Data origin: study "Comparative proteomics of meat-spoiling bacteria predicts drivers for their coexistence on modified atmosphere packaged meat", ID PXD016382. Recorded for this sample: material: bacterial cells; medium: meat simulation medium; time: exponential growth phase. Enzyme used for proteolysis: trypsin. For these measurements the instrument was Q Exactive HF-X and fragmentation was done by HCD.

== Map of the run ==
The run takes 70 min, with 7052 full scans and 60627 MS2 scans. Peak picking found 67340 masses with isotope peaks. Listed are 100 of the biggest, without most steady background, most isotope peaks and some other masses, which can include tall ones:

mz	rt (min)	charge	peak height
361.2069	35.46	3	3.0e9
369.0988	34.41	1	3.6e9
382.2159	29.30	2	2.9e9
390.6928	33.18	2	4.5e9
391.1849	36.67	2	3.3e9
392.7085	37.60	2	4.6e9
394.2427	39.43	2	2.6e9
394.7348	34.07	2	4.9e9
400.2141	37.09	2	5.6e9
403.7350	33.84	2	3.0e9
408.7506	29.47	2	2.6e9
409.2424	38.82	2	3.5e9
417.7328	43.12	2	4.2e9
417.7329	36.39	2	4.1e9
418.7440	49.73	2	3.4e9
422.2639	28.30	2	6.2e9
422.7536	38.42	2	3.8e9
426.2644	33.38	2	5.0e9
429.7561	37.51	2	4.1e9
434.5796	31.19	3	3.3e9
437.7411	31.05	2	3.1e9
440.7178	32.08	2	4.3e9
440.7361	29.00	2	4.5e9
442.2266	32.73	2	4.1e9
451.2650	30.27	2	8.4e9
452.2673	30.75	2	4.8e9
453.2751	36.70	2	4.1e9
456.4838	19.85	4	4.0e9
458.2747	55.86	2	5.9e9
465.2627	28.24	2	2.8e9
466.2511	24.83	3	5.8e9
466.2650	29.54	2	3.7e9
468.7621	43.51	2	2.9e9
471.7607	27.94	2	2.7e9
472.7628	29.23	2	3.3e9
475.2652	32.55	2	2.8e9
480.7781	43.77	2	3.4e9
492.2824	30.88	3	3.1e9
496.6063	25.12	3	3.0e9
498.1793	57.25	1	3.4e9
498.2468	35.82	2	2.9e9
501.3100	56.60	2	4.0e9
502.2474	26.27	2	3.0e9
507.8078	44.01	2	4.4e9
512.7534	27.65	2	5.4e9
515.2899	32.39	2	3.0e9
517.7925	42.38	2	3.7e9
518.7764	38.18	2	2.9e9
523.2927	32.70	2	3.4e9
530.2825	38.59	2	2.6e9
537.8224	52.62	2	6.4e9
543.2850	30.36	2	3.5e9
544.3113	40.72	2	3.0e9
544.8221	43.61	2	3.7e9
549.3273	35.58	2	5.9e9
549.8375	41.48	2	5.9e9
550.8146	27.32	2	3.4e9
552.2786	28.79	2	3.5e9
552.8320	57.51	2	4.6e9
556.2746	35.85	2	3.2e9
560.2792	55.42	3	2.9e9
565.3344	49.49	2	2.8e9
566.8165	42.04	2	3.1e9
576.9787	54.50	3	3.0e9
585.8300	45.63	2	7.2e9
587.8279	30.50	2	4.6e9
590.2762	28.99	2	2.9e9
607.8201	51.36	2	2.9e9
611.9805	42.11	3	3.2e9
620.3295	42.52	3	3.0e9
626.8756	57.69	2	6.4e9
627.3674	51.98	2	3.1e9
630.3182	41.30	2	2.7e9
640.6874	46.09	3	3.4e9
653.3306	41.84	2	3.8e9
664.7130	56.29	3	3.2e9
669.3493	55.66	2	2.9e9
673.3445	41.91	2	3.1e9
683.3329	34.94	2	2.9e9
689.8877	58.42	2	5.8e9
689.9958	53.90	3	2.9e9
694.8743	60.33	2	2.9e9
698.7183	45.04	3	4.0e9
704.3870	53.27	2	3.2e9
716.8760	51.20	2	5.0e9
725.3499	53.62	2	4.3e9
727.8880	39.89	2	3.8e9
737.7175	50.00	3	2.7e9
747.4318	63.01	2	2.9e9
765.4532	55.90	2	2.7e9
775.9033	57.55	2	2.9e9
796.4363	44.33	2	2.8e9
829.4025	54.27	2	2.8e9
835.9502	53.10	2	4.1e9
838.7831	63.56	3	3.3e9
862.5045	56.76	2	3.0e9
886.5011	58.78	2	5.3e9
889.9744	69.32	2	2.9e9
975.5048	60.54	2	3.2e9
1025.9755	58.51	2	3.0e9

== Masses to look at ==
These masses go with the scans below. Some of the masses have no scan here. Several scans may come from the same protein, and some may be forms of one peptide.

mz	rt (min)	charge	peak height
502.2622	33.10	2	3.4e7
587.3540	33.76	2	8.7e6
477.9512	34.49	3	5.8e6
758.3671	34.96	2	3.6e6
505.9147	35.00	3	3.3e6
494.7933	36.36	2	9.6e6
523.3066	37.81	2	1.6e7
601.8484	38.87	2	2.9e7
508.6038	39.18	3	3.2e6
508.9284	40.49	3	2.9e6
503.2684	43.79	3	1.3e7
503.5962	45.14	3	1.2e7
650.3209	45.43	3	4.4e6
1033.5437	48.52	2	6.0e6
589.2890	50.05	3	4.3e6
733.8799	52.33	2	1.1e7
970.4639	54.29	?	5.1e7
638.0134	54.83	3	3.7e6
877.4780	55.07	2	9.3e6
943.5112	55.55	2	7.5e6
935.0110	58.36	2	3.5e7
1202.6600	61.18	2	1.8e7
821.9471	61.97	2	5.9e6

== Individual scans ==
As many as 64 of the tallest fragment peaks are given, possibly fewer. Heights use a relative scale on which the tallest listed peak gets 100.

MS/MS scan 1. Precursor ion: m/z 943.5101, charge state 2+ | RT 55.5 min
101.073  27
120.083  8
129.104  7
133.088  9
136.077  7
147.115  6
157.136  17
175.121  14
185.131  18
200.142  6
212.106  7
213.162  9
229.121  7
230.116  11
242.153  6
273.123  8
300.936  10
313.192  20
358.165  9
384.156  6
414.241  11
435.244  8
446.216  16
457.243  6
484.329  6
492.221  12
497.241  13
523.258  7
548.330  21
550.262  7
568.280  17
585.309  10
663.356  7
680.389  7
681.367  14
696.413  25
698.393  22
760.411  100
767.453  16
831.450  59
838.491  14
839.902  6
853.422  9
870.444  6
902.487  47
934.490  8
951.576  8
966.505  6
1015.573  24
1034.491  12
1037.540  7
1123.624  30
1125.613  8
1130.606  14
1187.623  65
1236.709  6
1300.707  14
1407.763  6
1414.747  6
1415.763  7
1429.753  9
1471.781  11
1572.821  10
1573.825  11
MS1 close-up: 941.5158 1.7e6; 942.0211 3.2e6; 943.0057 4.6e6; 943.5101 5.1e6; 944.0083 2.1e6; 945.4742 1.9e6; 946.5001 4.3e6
Candidates:
1) ALQTGNLGDLAAPDLM[+15.9949]IR via the M+1 peak (secure, 99%)
From: Isoprenyl transferase (KII88_07395, A0AB35G095)
Annotated peaks:
ion	m/z
y1 +R	175.121
y3 +M[+15.9949]I	435.244
y4 +L	548.330
y5 +D	663.356
y6 +P	760.411
y7 +A	831.450
y8 +A	902.487
y9 +L	1015.573
y10 +D	1130.606
y11 +G	1187.623
y12 +L	1300.707
y13 +N	1414.747
y14 +G	1471.781
y15 +T	1572.821
b2 +AL	185.131
b3 +Q	313.192
b4 +T	414.241
b6 +GN	585.309
b7 +L	698.393
b9 +GD	870.444
b12 +LAA	1125.613
y4-64	484.329
y6-64	696.413
y7-64	767.453
y8-64	838.491
y9-64	951.576
y11-64	1123.624
y12-64	1236.709
b6-17	568.280
b7-18	680.389
b7-17	681.367
b9-17	853.422
b10-17	966.505
b11-17	1037.540
a2	157.136
parent-17^2	934.490
internal-QT-18	212.106
internal-DL	229.121
internal-QT	230.116
internal-LQ	242.153
internal-TGN	273.123
imm(Q)	101.073
y15 13C	1573.825

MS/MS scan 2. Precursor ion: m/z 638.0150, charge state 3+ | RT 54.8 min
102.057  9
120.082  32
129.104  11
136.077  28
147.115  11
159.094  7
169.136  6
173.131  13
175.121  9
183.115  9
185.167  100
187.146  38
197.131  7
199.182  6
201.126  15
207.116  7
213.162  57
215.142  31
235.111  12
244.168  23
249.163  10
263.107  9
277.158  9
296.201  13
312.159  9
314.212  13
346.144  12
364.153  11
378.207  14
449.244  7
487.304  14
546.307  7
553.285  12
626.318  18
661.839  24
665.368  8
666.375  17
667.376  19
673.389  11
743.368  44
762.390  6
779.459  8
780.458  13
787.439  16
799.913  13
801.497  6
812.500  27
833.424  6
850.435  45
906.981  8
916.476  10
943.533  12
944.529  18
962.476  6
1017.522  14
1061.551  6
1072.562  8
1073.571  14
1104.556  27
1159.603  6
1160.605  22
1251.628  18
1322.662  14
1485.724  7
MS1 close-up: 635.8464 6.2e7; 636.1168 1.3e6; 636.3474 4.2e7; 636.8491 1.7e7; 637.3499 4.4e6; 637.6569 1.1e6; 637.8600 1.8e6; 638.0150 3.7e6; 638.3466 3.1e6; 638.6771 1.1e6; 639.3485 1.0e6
Candidates:
1) VLTLYAFSTENWSRPK (secure, 99%)
From: Isoprenyl transferase (KII88_07395, A0AB35G095)
Annotated peaks:
ion	m/z
y1 +K	147.115
y2 +P	244.168
y4 +SR	487.304
y5 +W	673.389
y7 +EN	916.476
y8 +T	1017.522
y9 +S	1104.556
y10 +F	1251.628
y10^2	626.318
y11 +A	1322.662
y11^2	661.839
y12 +Y	1485.724
y12^2	743.368
y13^2 +L	799.913
y14^2 +T	850.435
y15^2 +L	906.981
b2 +VL	213.162
b3 +T	314.212
y1-18	129.104
b3-18	296.201
a2	185.167
internal-LT-28	187.146
internal-LT-18	197.131
internal-YA-28	207.116
internal-LT	215.142
internal-YA	235.111
internal-LY-28	249.163
internal-LY	277.158
internal-TLY	378.207
internal-TLYA	449.244
imm(E)	102.057
imm(F)	120.082
imm(Y)	136.077
imm(W)	159.094

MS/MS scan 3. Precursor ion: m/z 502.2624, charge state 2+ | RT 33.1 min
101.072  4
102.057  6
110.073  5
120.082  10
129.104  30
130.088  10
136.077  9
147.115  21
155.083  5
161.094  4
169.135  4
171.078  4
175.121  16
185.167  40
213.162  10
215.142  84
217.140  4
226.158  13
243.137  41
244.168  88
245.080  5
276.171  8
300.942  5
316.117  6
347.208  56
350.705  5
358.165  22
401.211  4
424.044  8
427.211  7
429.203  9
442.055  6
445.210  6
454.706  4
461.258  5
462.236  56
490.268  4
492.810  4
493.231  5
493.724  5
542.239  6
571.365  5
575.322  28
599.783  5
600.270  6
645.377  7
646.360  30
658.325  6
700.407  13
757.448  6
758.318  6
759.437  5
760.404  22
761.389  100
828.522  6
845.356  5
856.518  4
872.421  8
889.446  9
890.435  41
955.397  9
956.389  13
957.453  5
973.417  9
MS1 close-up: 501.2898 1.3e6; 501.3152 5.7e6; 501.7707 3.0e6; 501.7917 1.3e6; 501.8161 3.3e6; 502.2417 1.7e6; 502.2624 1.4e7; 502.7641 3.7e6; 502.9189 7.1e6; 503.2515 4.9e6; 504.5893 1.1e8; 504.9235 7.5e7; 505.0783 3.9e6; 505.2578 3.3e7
Candidates:
1) TSDPLVESR (probable, 90%)
From: Histidinol dehydrogenase (hisD, A0AB35FXW0)
Annotated peaks:
ion	m/z
y1 +R	175.121
y4 +VES	490.268
y6 +PL	700.407
y6^2	350.705
b2-18	171.078
a2	161.094

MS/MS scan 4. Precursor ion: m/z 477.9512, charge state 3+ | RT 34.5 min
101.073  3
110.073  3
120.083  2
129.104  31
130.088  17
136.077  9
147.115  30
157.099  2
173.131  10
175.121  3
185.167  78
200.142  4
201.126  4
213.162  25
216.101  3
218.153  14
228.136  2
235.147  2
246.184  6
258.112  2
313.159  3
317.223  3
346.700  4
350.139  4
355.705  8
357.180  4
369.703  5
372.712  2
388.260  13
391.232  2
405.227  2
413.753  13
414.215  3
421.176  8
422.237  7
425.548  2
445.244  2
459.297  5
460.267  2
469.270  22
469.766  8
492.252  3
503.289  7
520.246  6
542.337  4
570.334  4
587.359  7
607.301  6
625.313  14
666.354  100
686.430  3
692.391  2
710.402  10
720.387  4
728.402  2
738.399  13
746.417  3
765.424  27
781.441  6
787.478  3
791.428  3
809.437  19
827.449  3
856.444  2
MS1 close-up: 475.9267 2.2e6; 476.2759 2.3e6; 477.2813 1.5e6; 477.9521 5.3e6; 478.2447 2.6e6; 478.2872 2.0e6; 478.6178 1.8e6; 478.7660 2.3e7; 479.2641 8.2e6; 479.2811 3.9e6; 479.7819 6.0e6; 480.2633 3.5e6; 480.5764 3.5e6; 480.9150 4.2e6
Candidates:
1) TKTNISTVQAQLK (secure, 99%)
From: Isoprenyl transferase (KII88_07395, A0AB35G095)
Annotated peaks:
ion	m/z
y1 +K	147.115
y3 +QL	388.260
y4 +A	459.297
y5 +Q	587.359
y6 +V	686.430
y7 +T	787.478
b4	445.244
b7 +IST	746.417
y1-18	129.104
y1-17	130.088
y5-17	570.334
b3-18^2	157.099
b7-18	728.402
imm(Q)	101.073

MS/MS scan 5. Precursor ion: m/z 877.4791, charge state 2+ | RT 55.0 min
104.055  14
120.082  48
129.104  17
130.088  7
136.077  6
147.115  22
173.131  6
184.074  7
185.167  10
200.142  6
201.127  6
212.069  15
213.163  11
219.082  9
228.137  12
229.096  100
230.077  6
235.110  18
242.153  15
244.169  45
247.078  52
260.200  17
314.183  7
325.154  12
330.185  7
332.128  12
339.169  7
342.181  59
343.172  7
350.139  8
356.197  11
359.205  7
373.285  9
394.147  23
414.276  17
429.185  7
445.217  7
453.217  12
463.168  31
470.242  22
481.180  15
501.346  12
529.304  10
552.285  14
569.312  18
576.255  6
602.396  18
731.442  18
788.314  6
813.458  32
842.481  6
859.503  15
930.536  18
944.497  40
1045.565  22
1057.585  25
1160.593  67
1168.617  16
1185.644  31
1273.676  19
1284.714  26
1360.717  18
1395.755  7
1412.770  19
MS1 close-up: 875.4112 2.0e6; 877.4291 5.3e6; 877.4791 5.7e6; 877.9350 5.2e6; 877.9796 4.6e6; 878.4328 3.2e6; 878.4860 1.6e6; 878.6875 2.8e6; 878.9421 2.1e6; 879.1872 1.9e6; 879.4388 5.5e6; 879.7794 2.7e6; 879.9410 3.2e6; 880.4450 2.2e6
Candidates:
1) NNIQVQIMGNIDGLPK (secure, 99%)
From: Isoprenyl transferase (KII88_07395, A0AB35G095)
Annotated peaks:
ion	m/z
y1 +K	147.115
y2 +P	244.169
y4 +GL	414.276
y5 +D	529.304
y8 +GNI	813.458
y9 +M	944.497
y10 +I	1057.585
y11 +Q	1185.644
y12 +V	1284.714
y13 +Q	1412.770
b2 +NN	229.096
b3 +I	342.181
b4 +Q	470.242
b5 +V	569.312
y1-18	129.104
y1-17	130.088
y11-17	1168.617
y13-17	1395.755
b2-17	212.069
b3-17	325.154
b4-17	453.217
b5-17	552.285
a3	314.183
internal-NI-28	200.142
internal-NI	228.137
internal-IQ	242.153
internal-NIQ	356.197
imm(M)	104.055
Likely also present: MDFSIDDAQETGAIIK, charge 2, m/z 877.43; its peaks: b2 247.078, y2 260.200, y3 373.285, b3 394.147, b4 481.180, y5 501.346, y6 602.396, y7 731.442, y8 859.503, y9 930.536, y10 1045.565, y11 1160.593, y12 1273.676, y13 1360.717

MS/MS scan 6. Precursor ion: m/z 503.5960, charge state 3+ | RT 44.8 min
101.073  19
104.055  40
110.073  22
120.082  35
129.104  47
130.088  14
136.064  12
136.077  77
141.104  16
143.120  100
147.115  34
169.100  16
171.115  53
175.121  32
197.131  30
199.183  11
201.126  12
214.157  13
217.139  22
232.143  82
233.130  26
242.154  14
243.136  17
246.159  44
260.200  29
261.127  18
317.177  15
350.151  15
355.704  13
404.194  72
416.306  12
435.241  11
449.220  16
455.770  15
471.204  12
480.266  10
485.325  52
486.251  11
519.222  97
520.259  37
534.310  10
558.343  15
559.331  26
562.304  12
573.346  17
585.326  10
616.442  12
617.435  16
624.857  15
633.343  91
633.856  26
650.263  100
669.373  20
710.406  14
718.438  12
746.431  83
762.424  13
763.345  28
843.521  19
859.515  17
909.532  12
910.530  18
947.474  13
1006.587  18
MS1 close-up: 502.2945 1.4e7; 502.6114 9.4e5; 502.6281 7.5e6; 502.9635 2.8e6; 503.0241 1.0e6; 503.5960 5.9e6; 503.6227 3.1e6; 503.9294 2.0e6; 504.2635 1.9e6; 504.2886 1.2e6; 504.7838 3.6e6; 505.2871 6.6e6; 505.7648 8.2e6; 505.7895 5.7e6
Candidates:
1) IPDHVAIIMDGN[+0.9840]GR (secure, 98%)
From: Isoprenyl transferase (KII88_07395, A0AB35G095)
Annotated peaks:
ion	m/z
y1 +R	175.121
y2 +G	232.143
y4 +GN[+0.9840]	404.194
y5 +D	519.222
y6 +M	650.263
y7 +I	763.345
y9 +AI	947.474
b5	562.304
b6 +A	633.343
b6^2	317.177
b7 +I	746.431
b8 +I	859.515
a5	534.310
a7	718.438
internal-PDH	350.151
internal-PDHV	449.220
internal-PDHVA	520.259
imm(M)	104.055
imm(H)	110.073

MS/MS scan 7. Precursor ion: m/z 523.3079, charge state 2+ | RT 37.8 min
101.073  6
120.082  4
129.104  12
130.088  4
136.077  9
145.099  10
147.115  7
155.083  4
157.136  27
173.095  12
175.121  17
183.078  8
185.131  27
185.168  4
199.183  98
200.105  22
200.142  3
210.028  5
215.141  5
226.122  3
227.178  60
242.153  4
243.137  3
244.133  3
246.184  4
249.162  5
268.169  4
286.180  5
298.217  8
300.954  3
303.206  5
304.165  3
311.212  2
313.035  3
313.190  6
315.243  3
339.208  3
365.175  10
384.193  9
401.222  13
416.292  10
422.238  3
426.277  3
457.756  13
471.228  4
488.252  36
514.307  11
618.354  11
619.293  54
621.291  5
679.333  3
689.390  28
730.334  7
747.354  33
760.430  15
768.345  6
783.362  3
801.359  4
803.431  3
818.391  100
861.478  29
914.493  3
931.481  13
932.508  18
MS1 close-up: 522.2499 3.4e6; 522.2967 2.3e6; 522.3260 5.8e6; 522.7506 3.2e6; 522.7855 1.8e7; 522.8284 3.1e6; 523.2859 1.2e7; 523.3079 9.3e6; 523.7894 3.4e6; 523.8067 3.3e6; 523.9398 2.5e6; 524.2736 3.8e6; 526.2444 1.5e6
Candidates:
1) IATAASDLGVK (probable, 90%)
From: Isoprenyl transferase (KII88_07395, A0AB35G095)
Annotated peaks:
ion	m/z
y1 +K	147.115
y2 +V	246.184
y3 +G	303.206
y4 +L	416.292
y6 +SD	618.354
y7 +A	689.390
y8 +A	760.430
y9 +T	861.478
y10 +A	932.508
b2 +IA	185.131
b3 +T	286.180
y1-18	129.104
y1-17	130.088
y9-18^2	422.238
y10-18^2	457.756
b3-18	268.169
b4-18	339.208
a2	157.136
internal-ATA-18	226.122
internal-ATA	244.133

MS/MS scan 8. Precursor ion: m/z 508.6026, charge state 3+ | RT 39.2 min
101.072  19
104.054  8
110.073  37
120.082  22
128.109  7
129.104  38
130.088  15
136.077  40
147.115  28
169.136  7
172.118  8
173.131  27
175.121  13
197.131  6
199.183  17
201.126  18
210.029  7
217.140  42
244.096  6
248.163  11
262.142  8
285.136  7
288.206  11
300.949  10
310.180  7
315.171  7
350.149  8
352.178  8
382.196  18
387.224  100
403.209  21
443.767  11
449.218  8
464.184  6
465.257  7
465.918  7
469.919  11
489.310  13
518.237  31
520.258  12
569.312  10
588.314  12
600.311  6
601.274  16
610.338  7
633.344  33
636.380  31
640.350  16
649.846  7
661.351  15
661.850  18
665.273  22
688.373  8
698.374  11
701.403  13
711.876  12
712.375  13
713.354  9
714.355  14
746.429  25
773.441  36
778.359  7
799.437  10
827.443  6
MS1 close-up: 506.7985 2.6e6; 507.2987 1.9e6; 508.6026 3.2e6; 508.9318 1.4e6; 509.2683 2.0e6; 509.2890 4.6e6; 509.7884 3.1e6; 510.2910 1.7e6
Compared with scan 6, this peptide measures about 15.02 Da heavier. The peaks in common include that scan's b6, b7 and y1. Shifted by that mass: that scan's y6 to 665.273, y7 to 778.359.
Candidates:
1) IPDHVAIIM[+15.9949]DGNGR (probable, 90%)
From: Isoprenyl transferase (KII88_07395, A0AB35G095)
Annotated peaks:
ion	m/z
y1 +R	175.121
y4 +GNG	403.209
y5 +D	518.237
y6 +M[+15.9949]	665.273
y7 +I	778.359
b6	633.344
b7 +I	746.429
y6-64	601.274
y8-64	827.443
imm(M)	104.054
imm(H)	110.073

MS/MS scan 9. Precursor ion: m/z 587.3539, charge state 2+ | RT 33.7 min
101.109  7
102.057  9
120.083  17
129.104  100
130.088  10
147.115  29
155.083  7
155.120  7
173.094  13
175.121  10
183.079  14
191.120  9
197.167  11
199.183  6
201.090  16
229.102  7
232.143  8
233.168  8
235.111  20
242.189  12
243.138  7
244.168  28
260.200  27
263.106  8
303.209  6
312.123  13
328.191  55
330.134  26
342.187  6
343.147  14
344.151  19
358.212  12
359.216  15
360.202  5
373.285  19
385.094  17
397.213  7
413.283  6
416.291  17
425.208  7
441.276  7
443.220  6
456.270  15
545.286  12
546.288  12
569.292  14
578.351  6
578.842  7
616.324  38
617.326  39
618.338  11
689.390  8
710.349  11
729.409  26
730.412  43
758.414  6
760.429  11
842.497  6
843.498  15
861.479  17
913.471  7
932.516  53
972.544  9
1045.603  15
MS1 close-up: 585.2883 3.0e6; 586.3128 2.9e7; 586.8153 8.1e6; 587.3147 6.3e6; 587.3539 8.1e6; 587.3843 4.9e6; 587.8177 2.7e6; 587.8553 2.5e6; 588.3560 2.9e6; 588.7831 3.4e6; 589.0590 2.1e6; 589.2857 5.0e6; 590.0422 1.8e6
Against scan 7, this peptide measures about 128.09 Da heavier. Recurring here: that scan's y1, y3, y4, y7, y8, y9 and y10.
Candidates:
1) KIATAASDLGVK (secure, 99%)
From: Isoprenyl transferase (KII88_07395, A0AB35G095)
Annotated peaks:
ion	m/z
y1 +K	147.115
y3 +GV	303.209
y4 +L	416.291
y7 +ASD	689.390
y8 +A	760.429
y9 +T	861.479
y10 +A	932.516
y11 +I	1045.603
b2 +KI	242.189
b8	758.414
y1-18	129.104
y1-17	130.088
a1	101.109
parent-18^2	578.351
parent-17^2	578.842
Likely also present: EAEIIANAGQR, charge 2, m/z 586.31; its peaks: y1 175.121, b2 201.090, b3 330.134, y3 360.202, b4 443.220, y5 545.286, y6 616.324, y7 729.409, y8 842.497

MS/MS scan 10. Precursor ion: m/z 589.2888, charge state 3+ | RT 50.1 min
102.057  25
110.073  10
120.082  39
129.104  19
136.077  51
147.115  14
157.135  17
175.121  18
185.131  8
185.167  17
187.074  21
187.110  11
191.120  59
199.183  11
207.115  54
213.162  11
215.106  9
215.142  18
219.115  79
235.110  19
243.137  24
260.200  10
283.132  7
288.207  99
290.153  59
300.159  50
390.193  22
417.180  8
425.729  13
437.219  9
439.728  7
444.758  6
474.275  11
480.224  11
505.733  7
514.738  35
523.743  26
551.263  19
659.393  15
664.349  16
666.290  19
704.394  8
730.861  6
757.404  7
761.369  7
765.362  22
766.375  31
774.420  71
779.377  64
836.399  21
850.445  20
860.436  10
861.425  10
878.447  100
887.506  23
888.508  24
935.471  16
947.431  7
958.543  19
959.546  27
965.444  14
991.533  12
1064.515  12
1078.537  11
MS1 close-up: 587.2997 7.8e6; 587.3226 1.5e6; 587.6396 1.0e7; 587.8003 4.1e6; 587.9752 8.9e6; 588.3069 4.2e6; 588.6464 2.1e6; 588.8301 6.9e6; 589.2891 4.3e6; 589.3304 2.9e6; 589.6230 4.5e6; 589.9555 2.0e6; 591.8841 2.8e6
Candidates:
1) AYAEEFDHVSLDELK (probable, 90%)
From: Histidinol dehydrogenase (hisD, A0AB35FXW0)
Annotated peaks:
ion	m/z
y1 +K	147.115
y2 +L	260.200
y6	704.394
y12^2	730.861
y13^2 +A	766.375
b2 +AY	235.110
y1-18	129.104
b4-18	417.180
a2	207.115
imm(E)	102.057
imm(H)	110.073
imm(F)	120.082
imm(Y)	136.077

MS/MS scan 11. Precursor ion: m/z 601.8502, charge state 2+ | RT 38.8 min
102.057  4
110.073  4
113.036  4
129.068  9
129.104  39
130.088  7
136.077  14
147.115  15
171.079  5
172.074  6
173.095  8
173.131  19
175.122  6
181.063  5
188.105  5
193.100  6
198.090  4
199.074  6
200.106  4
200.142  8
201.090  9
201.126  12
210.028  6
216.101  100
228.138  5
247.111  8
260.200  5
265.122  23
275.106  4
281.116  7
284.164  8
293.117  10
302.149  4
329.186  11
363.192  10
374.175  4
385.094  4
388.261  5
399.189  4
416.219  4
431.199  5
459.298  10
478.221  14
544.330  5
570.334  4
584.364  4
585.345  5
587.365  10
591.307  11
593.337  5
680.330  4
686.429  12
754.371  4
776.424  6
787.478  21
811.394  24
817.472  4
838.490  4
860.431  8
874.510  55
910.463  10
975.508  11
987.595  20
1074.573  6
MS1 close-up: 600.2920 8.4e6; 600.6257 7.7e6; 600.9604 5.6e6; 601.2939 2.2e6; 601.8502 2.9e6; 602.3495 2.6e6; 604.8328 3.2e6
Relative to scan 4, the neutral mass is about 229.15 Da lighter. Recurring here: scan 4's y1, y3, y4, y6 and y7. Moved by the same mass: scan 4's b4 to 216.101 (b2 here).
Candidates:
1) TNISTVQAQLK (secure, 99%)
From: Isoprenyl transferase (KII88_07395, A0AB35G095)
Annotated peaks:
ion	m/z
y1 +K	147.115
y2 +L	260.200
y3 +Q	388.261
y4 +A	459.298
y6 +VQ	686.429
y7 +T	787.478
y8 +S	874.510
y9 +I	987.595
b2 +TN	216.101
b3 +I	329.186
b4 +S	416.219
y1-18	129.104
y1-17	130.088
y5-17	570.334
b2-18	198.090
b2-17	199.074
b4-17	399.189
a2	188.105
parent-17^2	593.337
internal-IS-28	173.131
internal-QA	200.106
internal-NI-28	200.142
internal-IS	201.126
internal-NI	228.138

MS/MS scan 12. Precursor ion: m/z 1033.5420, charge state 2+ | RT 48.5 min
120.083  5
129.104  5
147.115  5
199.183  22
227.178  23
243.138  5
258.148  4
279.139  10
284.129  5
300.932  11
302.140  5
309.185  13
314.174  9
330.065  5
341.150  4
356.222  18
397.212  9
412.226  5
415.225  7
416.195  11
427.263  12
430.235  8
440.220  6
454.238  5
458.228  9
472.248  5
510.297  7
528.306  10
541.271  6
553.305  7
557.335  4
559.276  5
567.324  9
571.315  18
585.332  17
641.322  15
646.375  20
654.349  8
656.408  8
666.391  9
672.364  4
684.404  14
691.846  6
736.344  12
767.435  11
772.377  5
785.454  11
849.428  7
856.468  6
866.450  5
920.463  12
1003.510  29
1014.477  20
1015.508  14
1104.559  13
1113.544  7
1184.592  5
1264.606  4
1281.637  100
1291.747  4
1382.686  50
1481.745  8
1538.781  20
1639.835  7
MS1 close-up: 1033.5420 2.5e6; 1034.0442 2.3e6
Candidates: unassigned

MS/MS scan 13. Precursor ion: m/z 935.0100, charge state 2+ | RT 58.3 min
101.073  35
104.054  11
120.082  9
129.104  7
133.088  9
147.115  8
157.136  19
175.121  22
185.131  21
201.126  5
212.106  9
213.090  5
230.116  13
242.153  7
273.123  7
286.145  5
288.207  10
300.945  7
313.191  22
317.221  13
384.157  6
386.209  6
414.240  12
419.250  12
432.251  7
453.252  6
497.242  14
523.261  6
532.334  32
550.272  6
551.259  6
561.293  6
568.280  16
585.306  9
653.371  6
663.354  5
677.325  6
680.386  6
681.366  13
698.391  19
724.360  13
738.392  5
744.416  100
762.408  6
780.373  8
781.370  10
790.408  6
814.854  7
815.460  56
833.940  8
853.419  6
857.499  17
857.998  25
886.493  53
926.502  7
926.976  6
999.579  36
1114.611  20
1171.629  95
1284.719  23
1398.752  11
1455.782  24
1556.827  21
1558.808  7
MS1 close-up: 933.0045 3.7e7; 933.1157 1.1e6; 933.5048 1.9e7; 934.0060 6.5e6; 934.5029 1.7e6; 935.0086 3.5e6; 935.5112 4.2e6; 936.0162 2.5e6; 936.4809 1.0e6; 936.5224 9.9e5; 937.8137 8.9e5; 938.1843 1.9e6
Candidates:
1) ALQTGNLGDLAAPDLMIR (secure, 99%)
From: Isoprenyl transferase (KII88_07395, A0AB35G095)
Annotated peaks:
ion	m/z
y1 +R	175.121
y2 +I	288.207
y3 +M	419.250
y4 +L	532.334
y6 +PD	744.416
y7 +A	815.460
y8 +A	886.493
y9 +L	999.579
y10 +D	1114.611
y11 +G	1171.629
y12 +L	1284.719
y13 +N	1398.752
y14 +G	1455.782
y15 +T	1556.827
b2 +AL	185.131
b3 +Q	313.191
b4 +T	414.240
b6 +GN	585.306
b7 +L	698.391
y16-18^2	833.940
b5-18	453.252
b6-17	568.280
b7-18	680.386
b7-17	681.366
b8-17	738.392
b9-17	853.419
a2	157.136
parent-17^2	926.502
internal-QT-18	212.106
internal-PD	213.090
internal-QT	230.116
internal-LQ	242.153
internal-TGN	273.123
internal-LGD	286.145
internal-TGNL	386.209
imm(Q)	101.073
imm(M)	104.054

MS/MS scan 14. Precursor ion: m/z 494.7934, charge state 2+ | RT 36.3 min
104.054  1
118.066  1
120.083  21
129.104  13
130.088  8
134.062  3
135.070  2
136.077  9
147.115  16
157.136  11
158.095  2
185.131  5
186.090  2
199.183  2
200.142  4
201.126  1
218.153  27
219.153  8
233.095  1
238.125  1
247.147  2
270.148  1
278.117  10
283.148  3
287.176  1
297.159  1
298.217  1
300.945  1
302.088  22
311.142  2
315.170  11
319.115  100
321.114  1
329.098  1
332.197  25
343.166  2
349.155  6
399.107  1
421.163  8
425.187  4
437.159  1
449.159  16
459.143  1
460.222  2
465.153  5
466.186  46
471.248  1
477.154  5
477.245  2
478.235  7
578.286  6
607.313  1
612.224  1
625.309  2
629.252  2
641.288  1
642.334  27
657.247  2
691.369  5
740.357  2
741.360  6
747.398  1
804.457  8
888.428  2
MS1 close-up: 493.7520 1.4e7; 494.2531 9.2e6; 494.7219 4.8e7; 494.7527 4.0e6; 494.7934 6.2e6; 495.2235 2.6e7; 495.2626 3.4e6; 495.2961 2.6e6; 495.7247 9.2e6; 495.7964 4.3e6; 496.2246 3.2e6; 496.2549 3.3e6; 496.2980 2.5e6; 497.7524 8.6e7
Candidates:
1) AILITNSEK (probable, 90%)
From: Histidinol dehydrogenase (hisD, A0AB35FXW0)
Annotated peaks:
ion	m/z
y1 +K	147.115
y5	578.286
y6 +I	691.369
y7 +L	804.457
b2 +AI	185.131
b3 +L	298.217
y1-18	129.104
y1-17	130.088
a2	157.136

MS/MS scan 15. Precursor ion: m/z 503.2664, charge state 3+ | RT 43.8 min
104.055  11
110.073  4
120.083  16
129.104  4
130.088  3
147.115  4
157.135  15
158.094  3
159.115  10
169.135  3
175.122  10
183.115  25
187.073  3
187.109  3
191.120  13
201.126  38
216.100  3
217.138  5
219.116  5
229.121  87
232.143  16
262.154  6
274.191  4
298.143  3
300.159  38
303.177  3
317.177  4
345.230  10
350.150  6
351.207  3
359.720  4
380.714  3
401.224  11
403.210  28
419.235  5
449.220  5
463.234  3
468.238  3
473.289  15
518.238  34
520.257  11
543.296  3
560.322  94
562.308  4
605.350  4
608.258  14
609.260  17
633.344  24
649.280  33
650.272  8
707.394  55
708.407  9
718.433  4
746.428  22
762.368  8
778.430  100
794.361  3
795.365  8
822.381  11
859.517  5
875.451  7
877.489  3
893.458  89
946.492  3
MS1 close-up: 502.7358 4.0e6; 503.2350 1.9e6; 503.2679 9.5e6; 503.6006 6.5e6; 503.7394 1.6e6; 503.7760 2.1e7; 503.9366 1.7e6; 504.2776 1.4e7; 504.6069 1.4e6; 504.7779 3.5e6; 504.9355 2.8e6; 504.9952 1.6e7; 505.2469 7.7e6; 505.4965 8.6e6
Relative to scan 6, this peptide measures about 0.99 Da lighter. The peaks in common include that scan's b5, b6, b6^2, b7, b8, y1 and y2. Moved by the same mass: scan 6's y4 to 403.210, y5 to 518.238, y6 to 649.280, y7 to 762.368, y9 to 946.492.
Candidates:
1) IPDHVAIIMDGNGR (secure, 99%)
From: Isoprenyl transferase (KII88_07395, A0AB35G095)
Annotated peaks:
ion	m/z
y1 +R	175.122
y2 +G	232.143
y4 +GN	403.210
y5 +D	518.238
y6 +M	649.280
y7 +I	762.368
y8 +I	875.451
y9 +A	946.492
b4	463.234
b5 +V	562.308
b6 +A	633.344
b6^2	317.177
b7 +I	746.428
b8 +I	859.517
y1-17	158.094
a6	605.350
a7	718.433
internal-PDH	350.150
internal-PDHV	449.220
internal-PDHVA	520.257
imm(M)	104.055
imm(H)	110.073
Likely also present: IDAFSQIGR, charge 2, m/z 503.78; its peaks: b2 229.121, b3 300.159, y3 345.230, y4 473.289, y5 560.322, y6 707.394, y7 778.430, y8 893.458

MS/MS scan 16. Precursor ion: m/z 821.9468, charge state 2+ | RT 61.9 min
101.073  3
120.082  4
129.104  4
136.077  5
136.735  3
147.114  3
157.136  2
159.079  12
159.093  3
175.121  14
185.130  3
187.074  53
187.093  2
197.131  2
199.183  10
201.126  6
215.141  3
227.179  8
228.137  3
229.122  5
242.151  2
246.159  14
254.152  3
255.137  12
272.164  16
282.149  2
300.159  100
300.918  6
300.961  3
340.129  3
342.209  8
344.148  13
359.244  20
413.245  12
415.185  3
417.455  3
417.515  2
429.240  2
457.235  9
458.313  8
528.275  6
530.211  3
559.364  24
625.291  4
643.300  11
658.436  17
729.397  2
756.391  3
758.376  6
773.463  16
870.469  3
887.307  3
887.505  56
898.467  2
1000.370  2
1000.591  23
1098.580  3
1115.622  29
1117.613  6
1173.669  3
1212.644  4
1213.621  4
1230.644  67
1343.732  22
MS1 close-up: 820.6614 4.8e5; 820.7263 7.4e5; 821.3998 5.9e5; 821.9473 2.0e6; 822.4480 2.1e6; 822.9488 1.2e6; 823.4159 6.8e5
Candidates:
1) DALLDDINDVTVLAR (secure, 99%)
From: Histidinol dehydrogenase (hisD, A0AB35FXW0)
Annotated peaks:
ion	m/z
y1 +R	175.121
y2 +A	246.159
y3 +L	359.244
y4 +V	458.313
y5 +T	559.364
y6 +V	658.436
y7 +D	773.463
y8 +N	887.505
y9 +I	1000.591
y10 +D	1115.622
y11 +D	1230.644
y12 +L	1343.732
b2 +DA	187.074
b3 +L	300.159
b4 +L	413.245
b5 +D	528.275
b6 +D	643.300
b7 +I	756.391
y11-18	1212.644
y11-17	1213.621
b3-18	282.149
b6-18	625.291
a2	159.079
a3	272.164
internal-AL-28	157.136
internal-AL	185.130
internal-LL-28	199.183
internal-VT	201.126
internal-LL	227.179
internal-IN	228.137
internal-LD	229.122
internal-LLD	342.209
internal-LDD	344.148
internal-LLDD	457.235

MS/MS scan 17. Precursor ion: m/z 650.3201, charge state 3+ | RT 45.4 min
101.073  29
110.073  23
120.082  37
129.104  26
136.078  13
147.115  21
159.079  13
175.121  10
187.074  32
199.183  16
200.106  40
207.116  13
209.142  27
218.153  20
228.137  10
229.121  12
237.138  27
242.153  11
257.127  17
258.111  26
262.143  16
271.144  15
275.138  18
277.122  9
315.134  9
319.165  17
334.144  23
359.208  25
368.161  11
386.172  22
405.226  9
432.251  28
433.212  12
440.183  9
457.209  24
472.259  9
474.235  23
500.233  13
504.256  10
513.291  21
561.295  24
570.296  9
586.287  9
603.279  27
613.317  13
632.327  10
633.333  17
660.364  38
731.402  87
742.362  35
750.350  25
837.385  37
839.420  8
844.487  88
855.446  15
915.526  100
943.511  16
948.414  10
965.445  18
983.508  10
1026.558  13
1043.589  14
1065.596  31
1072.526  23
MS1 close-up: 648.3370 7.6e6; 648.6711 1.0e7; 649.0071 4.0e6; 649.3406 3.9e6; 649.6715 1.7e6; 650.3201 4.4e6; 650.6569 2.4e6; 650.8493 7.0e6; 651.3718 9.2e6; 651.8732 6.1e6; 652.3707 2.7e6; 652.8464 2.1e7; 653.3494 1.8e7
Candidates:
1) SFHQLELQQSFEDSPR via the M+1 peak (secure, 99%)
From: Histidinol dehydrogenase (hisD, A0AB35FXW0)
Annotated peaks:
ion	m/z
y1 +R	175.121
y3 +SP	359.208
y4 +D	474.235
y5 +E	603.279
y6 +F	750.350
y7 +S	837.385
y8 +Q	965.445
b4	500.233
b5 +L	613.317
b6 +E	742.362
b7 +L	855.446
b8 +Q	983.508
y4-17	457.209
y8-17	948.414
a2	207.116
imm(Q)	101.073
imm(H)	110.073
imm(F)	120.082

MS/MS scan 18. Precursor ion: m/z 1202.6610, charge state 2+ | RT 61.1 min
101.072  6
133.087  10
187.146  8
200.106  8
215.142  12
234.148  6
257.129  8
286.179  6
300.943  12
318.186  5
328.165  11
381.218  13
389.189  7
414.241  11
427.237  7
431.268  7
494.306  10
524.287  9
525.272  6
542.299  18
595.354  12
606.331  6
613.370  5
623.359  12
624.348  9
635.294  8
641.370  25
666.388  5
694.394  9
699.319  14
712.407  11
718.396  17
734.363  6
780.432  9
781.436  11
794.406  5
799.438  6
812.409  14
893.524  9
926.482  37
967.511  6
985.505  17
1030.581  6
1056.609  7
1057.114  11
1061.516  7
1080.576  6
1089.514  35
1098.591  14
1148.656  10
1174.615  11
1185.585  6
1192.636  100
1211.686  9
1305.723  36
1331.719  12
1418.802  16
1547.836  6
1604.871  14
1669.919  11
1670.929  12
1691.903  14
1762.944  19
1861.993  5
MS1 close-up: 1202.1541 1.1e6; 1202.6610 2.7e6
Candidates:
1) TLAQQVASGEILPSDINATLFSK via the M+1 peak (secure, 99%)
From: Isoprenyl transferase (KII88_07395, A0AB35G095)
Annotated peaks:
ion	m/z
y2 +SK	234.148
y3 +F	381.218
y4 +L	494.306
y5 +T	595.354
y6 +A	666.388
y7 +N	780.432
y8 +I	893.524
y11 +PSD	1192.636
y12 +L	1305.723
y13 +I	1418.802
y14 +E	1547.836
y15 +G	1604.871
y16 +S	1691.903
y17 +A	1762.944
y18 +V	1861.993
b2 +TL	215.142
b3 +A	286.179
b4 +Q	414.241
b5 +Q	542.299
b6 +V	641.370
b7 +A	712.407
b8 +S	799.438
b10 +GE	985.505
b11 +I	1098.591
b12 +L	1211.686
y11-18	1174.615
b5-18	524.287
b5-17	525.272
b6-18	623.359
b6-17	624.348
b7-18	694.394
b8-18	781.436
b11-18	1080.576
a2	187.146
a6	613.370
internal-AQ	200.106
internal-QQ	257.129
internal-AQQ	328.165
internal-AQQV	427.237
imm(Q)	101.072

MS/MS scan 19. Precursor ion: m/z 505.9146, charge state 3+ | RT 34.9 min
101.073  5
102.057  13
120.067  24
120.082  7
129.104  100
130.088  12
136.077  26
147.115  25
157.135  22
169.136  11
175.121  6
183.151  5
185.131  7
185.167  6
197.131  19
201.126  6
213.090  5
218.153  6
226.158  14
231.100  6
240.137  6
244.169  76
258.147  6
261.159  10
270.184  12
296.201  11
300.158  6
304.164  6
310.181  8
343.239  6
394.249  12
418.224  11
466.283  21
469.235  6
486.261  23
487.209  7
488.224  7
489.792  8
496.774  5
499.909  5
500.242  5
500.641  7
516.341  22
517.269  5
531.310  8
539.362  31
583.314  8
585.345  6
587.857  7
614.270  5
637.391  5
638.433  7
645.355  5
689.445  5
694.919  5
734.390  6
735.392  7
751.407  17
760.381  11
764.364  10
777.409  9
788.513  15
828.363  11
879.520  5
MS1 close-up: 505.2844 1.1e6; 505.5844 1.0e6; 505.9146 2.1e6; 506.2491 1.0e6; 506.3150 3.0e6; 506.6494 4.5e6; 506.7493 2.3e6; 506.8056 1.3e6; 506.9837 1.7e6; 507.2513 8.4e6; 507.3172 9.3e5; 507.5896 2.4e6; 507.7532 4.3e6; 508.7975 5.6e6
Candidates:
1) RFGGLNDKYESET (probable, 90%)
From: Isoprenyl transferase (KII88_07395, A0AB35G095)
Annotated peaks:
ion	m/z
y1 +T	120.067
b4	418.224
b5 +L	531.310
b6 +N	645.355
b7 +D	760.381
y1-18	102.057
y2-18	231.100
b9-18^2	517.269
parent-18^3	499.909
parent-17^3	500.242
imm(F)	120.082
imm(Y)	136.077

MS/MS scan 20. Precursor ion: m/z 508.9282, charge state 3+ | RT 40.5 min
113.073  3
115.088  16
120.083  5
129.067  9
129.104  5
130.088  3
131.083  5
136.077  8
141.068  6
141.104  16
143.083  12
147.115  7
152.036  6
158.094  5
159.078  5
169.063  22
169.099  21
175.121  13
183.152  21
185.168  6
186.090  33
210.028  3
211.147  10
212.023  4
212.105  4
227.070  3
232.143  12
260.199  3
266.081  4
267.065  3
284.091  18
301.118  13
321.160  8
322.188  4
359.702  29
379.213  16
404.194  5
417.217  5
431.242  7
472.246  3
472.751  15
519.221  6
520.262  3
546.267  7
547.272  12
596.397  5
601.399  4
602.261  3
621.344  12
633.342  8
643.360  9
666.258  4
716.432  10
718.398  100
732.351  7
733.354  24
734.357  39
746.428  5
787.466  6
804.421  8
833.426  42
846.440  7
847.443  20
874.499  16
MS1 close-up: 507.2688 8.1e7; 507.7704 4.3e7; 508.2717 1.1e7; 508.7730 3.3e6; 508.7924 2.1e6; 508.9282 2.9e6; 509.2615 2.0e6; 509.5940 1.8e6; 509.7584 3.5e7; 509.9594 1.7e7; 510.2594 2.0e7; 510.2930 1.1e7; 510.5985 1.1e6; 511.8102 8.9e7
Against scan 8, the neutral mass is about 0.98 Da heavier. Shared peaks include that scan's b6, b7 and y1. Shifted by that mass: that scan's y4 to 404.194, y5 to 519.221, y6 to 666.258.
Candidates:
1) IPDHVAIIM[+15.9949]DGN[+0.9840]GR (probable, 90%)
From: Isoprenyl transferase (KII88_07395, A0AB35G095)
Annotated peaks:
ion	m/z
y1 +R	175.121
y2 +G	232.143
y4 +GN[+0.9840]	404.194
y5 +D	519.221
y6 +M[+15.9949]	666.258
b2 +IP	211.147
b6	633.342
b7 +I	746.428
y1-17	158.094
y6-64	602.261
a2	183.152

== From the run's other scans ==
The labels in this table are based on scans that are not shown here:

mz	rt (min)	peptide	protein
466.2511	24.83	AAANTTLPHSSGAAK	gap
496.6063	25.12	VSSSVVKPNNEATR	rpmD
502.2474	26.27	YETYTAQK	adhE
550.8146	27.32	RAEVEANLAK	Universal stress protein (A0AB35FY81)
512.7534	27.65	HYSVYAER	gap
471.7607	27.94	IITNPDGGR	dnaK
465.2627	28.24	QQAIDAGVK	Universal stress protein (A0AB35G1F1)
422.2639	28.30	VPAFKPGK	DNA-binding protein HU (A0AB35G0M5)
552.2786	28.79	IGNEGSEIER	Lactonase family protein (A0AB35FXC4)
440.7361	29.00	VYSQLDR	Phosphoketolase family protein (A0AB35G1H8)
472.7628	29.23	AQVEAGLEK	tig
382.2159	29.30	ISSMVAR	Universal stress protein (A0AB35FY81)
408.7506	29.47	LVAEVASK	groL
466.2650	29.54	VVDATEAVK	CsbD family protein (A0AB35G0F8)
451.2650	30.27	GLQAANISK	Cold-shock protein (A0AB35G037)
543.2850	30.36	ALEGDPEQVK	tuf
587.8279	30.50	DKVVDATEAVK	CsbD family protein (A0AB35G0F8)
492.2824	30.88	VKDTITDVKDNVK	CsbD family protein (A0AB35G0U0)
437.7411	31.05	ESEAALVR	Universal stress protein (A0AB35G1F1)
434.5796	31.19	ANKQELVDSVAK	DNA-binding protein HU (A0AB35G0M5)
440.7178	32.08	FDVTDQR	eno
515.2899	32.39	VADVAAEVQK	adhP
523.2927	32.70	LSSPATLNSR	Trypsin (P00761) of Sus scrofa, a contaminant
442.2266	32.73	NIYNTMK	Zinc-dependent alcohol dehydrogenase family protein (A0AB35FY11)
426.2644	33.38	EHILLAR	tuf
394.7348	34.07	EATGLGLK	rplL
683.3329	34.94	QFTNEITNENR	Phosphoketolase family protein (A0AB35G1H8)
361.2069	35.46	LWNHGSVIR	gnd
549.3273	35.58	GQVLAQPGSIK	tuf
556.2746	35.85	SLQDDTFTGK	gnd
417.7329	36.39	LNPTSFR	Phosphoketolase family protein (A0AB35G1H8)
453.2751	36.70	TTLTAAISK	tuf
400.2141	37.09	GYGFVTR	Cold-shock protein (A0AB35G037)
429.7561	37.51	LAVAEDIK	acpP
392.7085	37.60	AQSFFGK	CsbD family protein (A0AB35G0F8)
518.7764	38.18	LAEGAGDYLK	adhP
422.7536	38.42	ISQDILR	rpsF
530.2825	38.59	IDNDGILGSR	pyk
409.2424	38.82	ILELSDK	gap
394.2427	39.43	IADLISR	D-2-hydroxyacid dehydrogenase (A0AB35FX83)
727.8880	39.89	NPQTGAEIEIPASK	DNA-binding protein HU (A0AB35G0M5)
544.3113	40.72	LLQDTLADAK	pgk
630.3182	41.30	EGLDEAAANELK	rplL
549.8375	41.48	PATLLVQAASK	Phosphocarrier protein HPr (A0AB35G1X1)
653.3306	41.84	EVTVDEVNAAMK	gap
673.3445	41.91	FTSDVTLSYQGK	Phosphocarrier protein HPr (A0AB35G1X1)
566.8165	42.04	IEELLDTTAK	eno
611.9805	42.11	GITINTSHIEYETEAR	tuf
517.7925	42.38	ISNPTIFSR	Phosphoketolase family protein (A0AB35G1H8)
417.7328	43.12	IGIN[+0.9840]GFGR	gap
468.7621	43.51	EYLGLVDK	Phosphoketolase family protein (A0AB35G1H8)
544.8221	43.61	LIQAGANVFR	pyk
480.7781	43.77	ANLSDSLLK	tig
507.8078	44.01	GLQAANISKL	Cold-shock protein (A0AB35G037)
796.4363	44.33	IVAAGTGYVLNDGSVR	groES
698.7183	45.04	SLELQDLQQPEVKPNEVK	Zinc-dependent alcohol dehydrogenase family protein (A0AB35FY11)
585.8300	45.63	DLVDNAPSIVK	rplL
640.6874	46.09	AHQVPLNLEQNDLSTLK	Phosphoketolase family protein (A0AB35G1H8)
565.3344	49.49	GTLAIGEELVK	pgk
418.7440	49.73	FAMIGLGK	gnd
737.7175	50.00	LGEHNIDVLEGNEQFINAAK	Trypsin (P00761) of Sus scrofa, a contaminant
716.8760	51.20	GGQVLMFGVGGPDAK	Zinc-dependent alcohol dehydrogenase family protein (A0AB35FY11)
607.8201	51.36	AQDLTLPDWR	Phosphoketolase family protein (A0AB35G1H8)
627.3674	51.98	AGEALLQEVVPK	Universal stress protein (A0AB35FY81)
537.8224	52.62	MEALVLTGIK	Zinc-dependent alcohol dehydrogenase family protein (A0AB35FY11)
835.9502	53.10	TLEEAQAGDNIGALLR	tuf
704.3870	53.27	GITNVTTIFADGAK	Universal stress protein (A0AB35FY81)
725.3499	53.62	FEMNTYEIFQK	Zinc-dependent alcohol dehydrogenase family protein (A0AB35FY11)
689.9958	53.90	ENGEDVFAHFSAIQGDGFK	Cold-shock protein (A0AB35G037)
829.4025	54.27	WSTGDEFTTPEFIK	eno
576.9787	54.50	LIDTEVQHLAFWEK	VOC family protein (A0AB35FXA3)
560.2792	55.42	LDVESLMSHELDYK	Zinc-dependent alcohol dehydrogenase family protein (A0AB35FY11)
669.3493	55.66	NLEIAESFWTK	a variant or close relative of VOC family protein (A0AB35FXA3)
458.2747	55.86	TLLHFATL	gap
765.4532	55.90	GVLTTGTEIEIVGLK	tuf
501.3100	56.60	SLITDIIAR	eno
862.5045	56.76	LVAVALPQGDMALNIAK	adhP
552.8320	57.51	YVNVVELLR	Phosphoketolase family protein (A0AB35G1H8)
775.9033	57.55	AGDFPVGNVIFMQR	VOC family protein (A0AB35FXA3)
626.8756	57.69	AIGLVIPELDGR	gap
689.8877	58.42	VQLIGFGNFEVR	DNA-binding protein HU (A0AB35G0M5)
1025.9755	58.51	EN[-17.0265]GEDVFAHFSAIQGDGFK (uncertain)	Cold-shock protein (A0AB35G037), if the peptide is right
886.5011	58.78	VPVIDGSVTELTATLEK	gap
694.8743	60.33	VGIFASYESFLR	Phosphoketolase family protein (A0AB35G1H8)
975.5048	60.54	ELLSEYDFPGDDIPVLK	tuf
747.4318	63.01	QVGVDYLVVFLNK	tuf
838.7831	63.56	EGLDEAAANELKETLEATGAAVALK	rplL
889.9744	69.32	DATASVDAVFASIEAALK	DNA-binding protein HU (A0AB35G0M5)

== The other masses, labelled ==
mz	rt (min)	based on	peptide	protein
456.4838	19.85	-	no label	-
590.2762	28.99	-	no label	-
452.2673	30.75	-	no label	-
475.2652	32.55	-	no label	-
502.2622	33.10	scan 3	TSDPLVESR	hisD
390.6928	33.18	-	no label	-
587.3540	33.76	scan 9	KIATAASDLGVK	Isoprenyl transferase (A0AB35G095)
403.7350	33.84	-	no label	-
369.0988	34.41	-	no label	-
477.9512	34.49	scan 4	TKTNISTVQAQLK	Isoprenyl transferase (A0AB35G095)
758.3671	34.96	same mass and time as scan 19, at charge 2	RFGGLNDKYESET	Isoprenyl transferase (A0AB35G095)
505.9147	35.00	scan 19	RFGGLNDKYESET	Isoprenyl transferase (A0AB35G095)
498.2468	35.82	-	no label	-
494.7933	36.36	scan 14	AILITNSEK	hisD
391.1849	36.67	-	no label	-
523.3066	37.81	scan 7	IATAASDLGVK	Isoprenyl transferase (A0AB35G095)
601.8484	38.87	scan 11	TNISTVQAQLK	Isoprenyl transferase (A0AB35G095)
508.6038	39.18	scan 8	IPDHVAIIM[+15.9949]DGNGR	Isoprenyl transferase (A0AB35G095)
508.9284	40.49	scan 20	IPDHVAIIM[+15.9949]DGN[+0.9840]GR	Isoprenyl transferase (A0AB35G095)
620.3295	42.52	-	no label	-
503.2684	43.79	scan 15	IPDHVAIIMDGNGR	Isoprenyl transferase (A0AB35G095)
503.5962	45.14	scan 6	IPDHVAIIMDGN[+0.9840]GR	Isoprenyl transferase (A0AB35G095)
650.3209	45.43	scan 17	SFHQLELQQSFEDSPR via the M+1 peak	hisD
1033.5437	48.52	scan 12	no label	-
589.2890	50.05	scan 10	AYAEEFDHVSLDELK	hisD
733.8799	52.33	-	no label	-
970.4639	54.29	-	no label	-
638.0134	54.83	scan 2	VLTLYAFSTENWSRPK	Isoprenyl transferase (A0AB35G095)
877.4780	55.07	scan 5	NNIQVQIMGNIDGLPK	Isoprenyl transferase (A0AB35G095)
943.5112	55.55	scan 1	ALQTGNLGDLAAPDLM[+15.9949]IR via the M+1 peak	Isoprenyl transferase (A0AB35G095)
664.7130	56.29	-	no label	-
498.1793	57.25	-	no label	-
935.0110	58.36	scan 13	ALQTGNLGDLAAPDLMIR	Isoprenyl transferase (A0AB35G095)
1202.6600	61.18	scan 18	TLAQQVASGEILPSDINATLFSK via the M+1 peak	Isoprenyl transferase (A0AB35G095)
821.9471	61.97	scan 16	DALLDDINDVTVLAR	hisD

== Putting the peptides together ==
- Scans 1, 2, 4, 5, 6, 7, 8, 9, 11, 13, 15, 18, 19 and 20: 10 peptides of Isoprenyl transferase (KII88_07395, A0AB35G095). These scans cover residues 6-32, 54-81, 105-120, 159-199 and 247-259 of its 259 residues.
- Scans 3, 10, 14, 16 and 17: 5 peptides of Histidinol dehydrogenase (hisD, A0AB35FXW0). These scans cover residues 23-31, 49-63, 93-108, 264-272 and 395-409 of its 425 residues.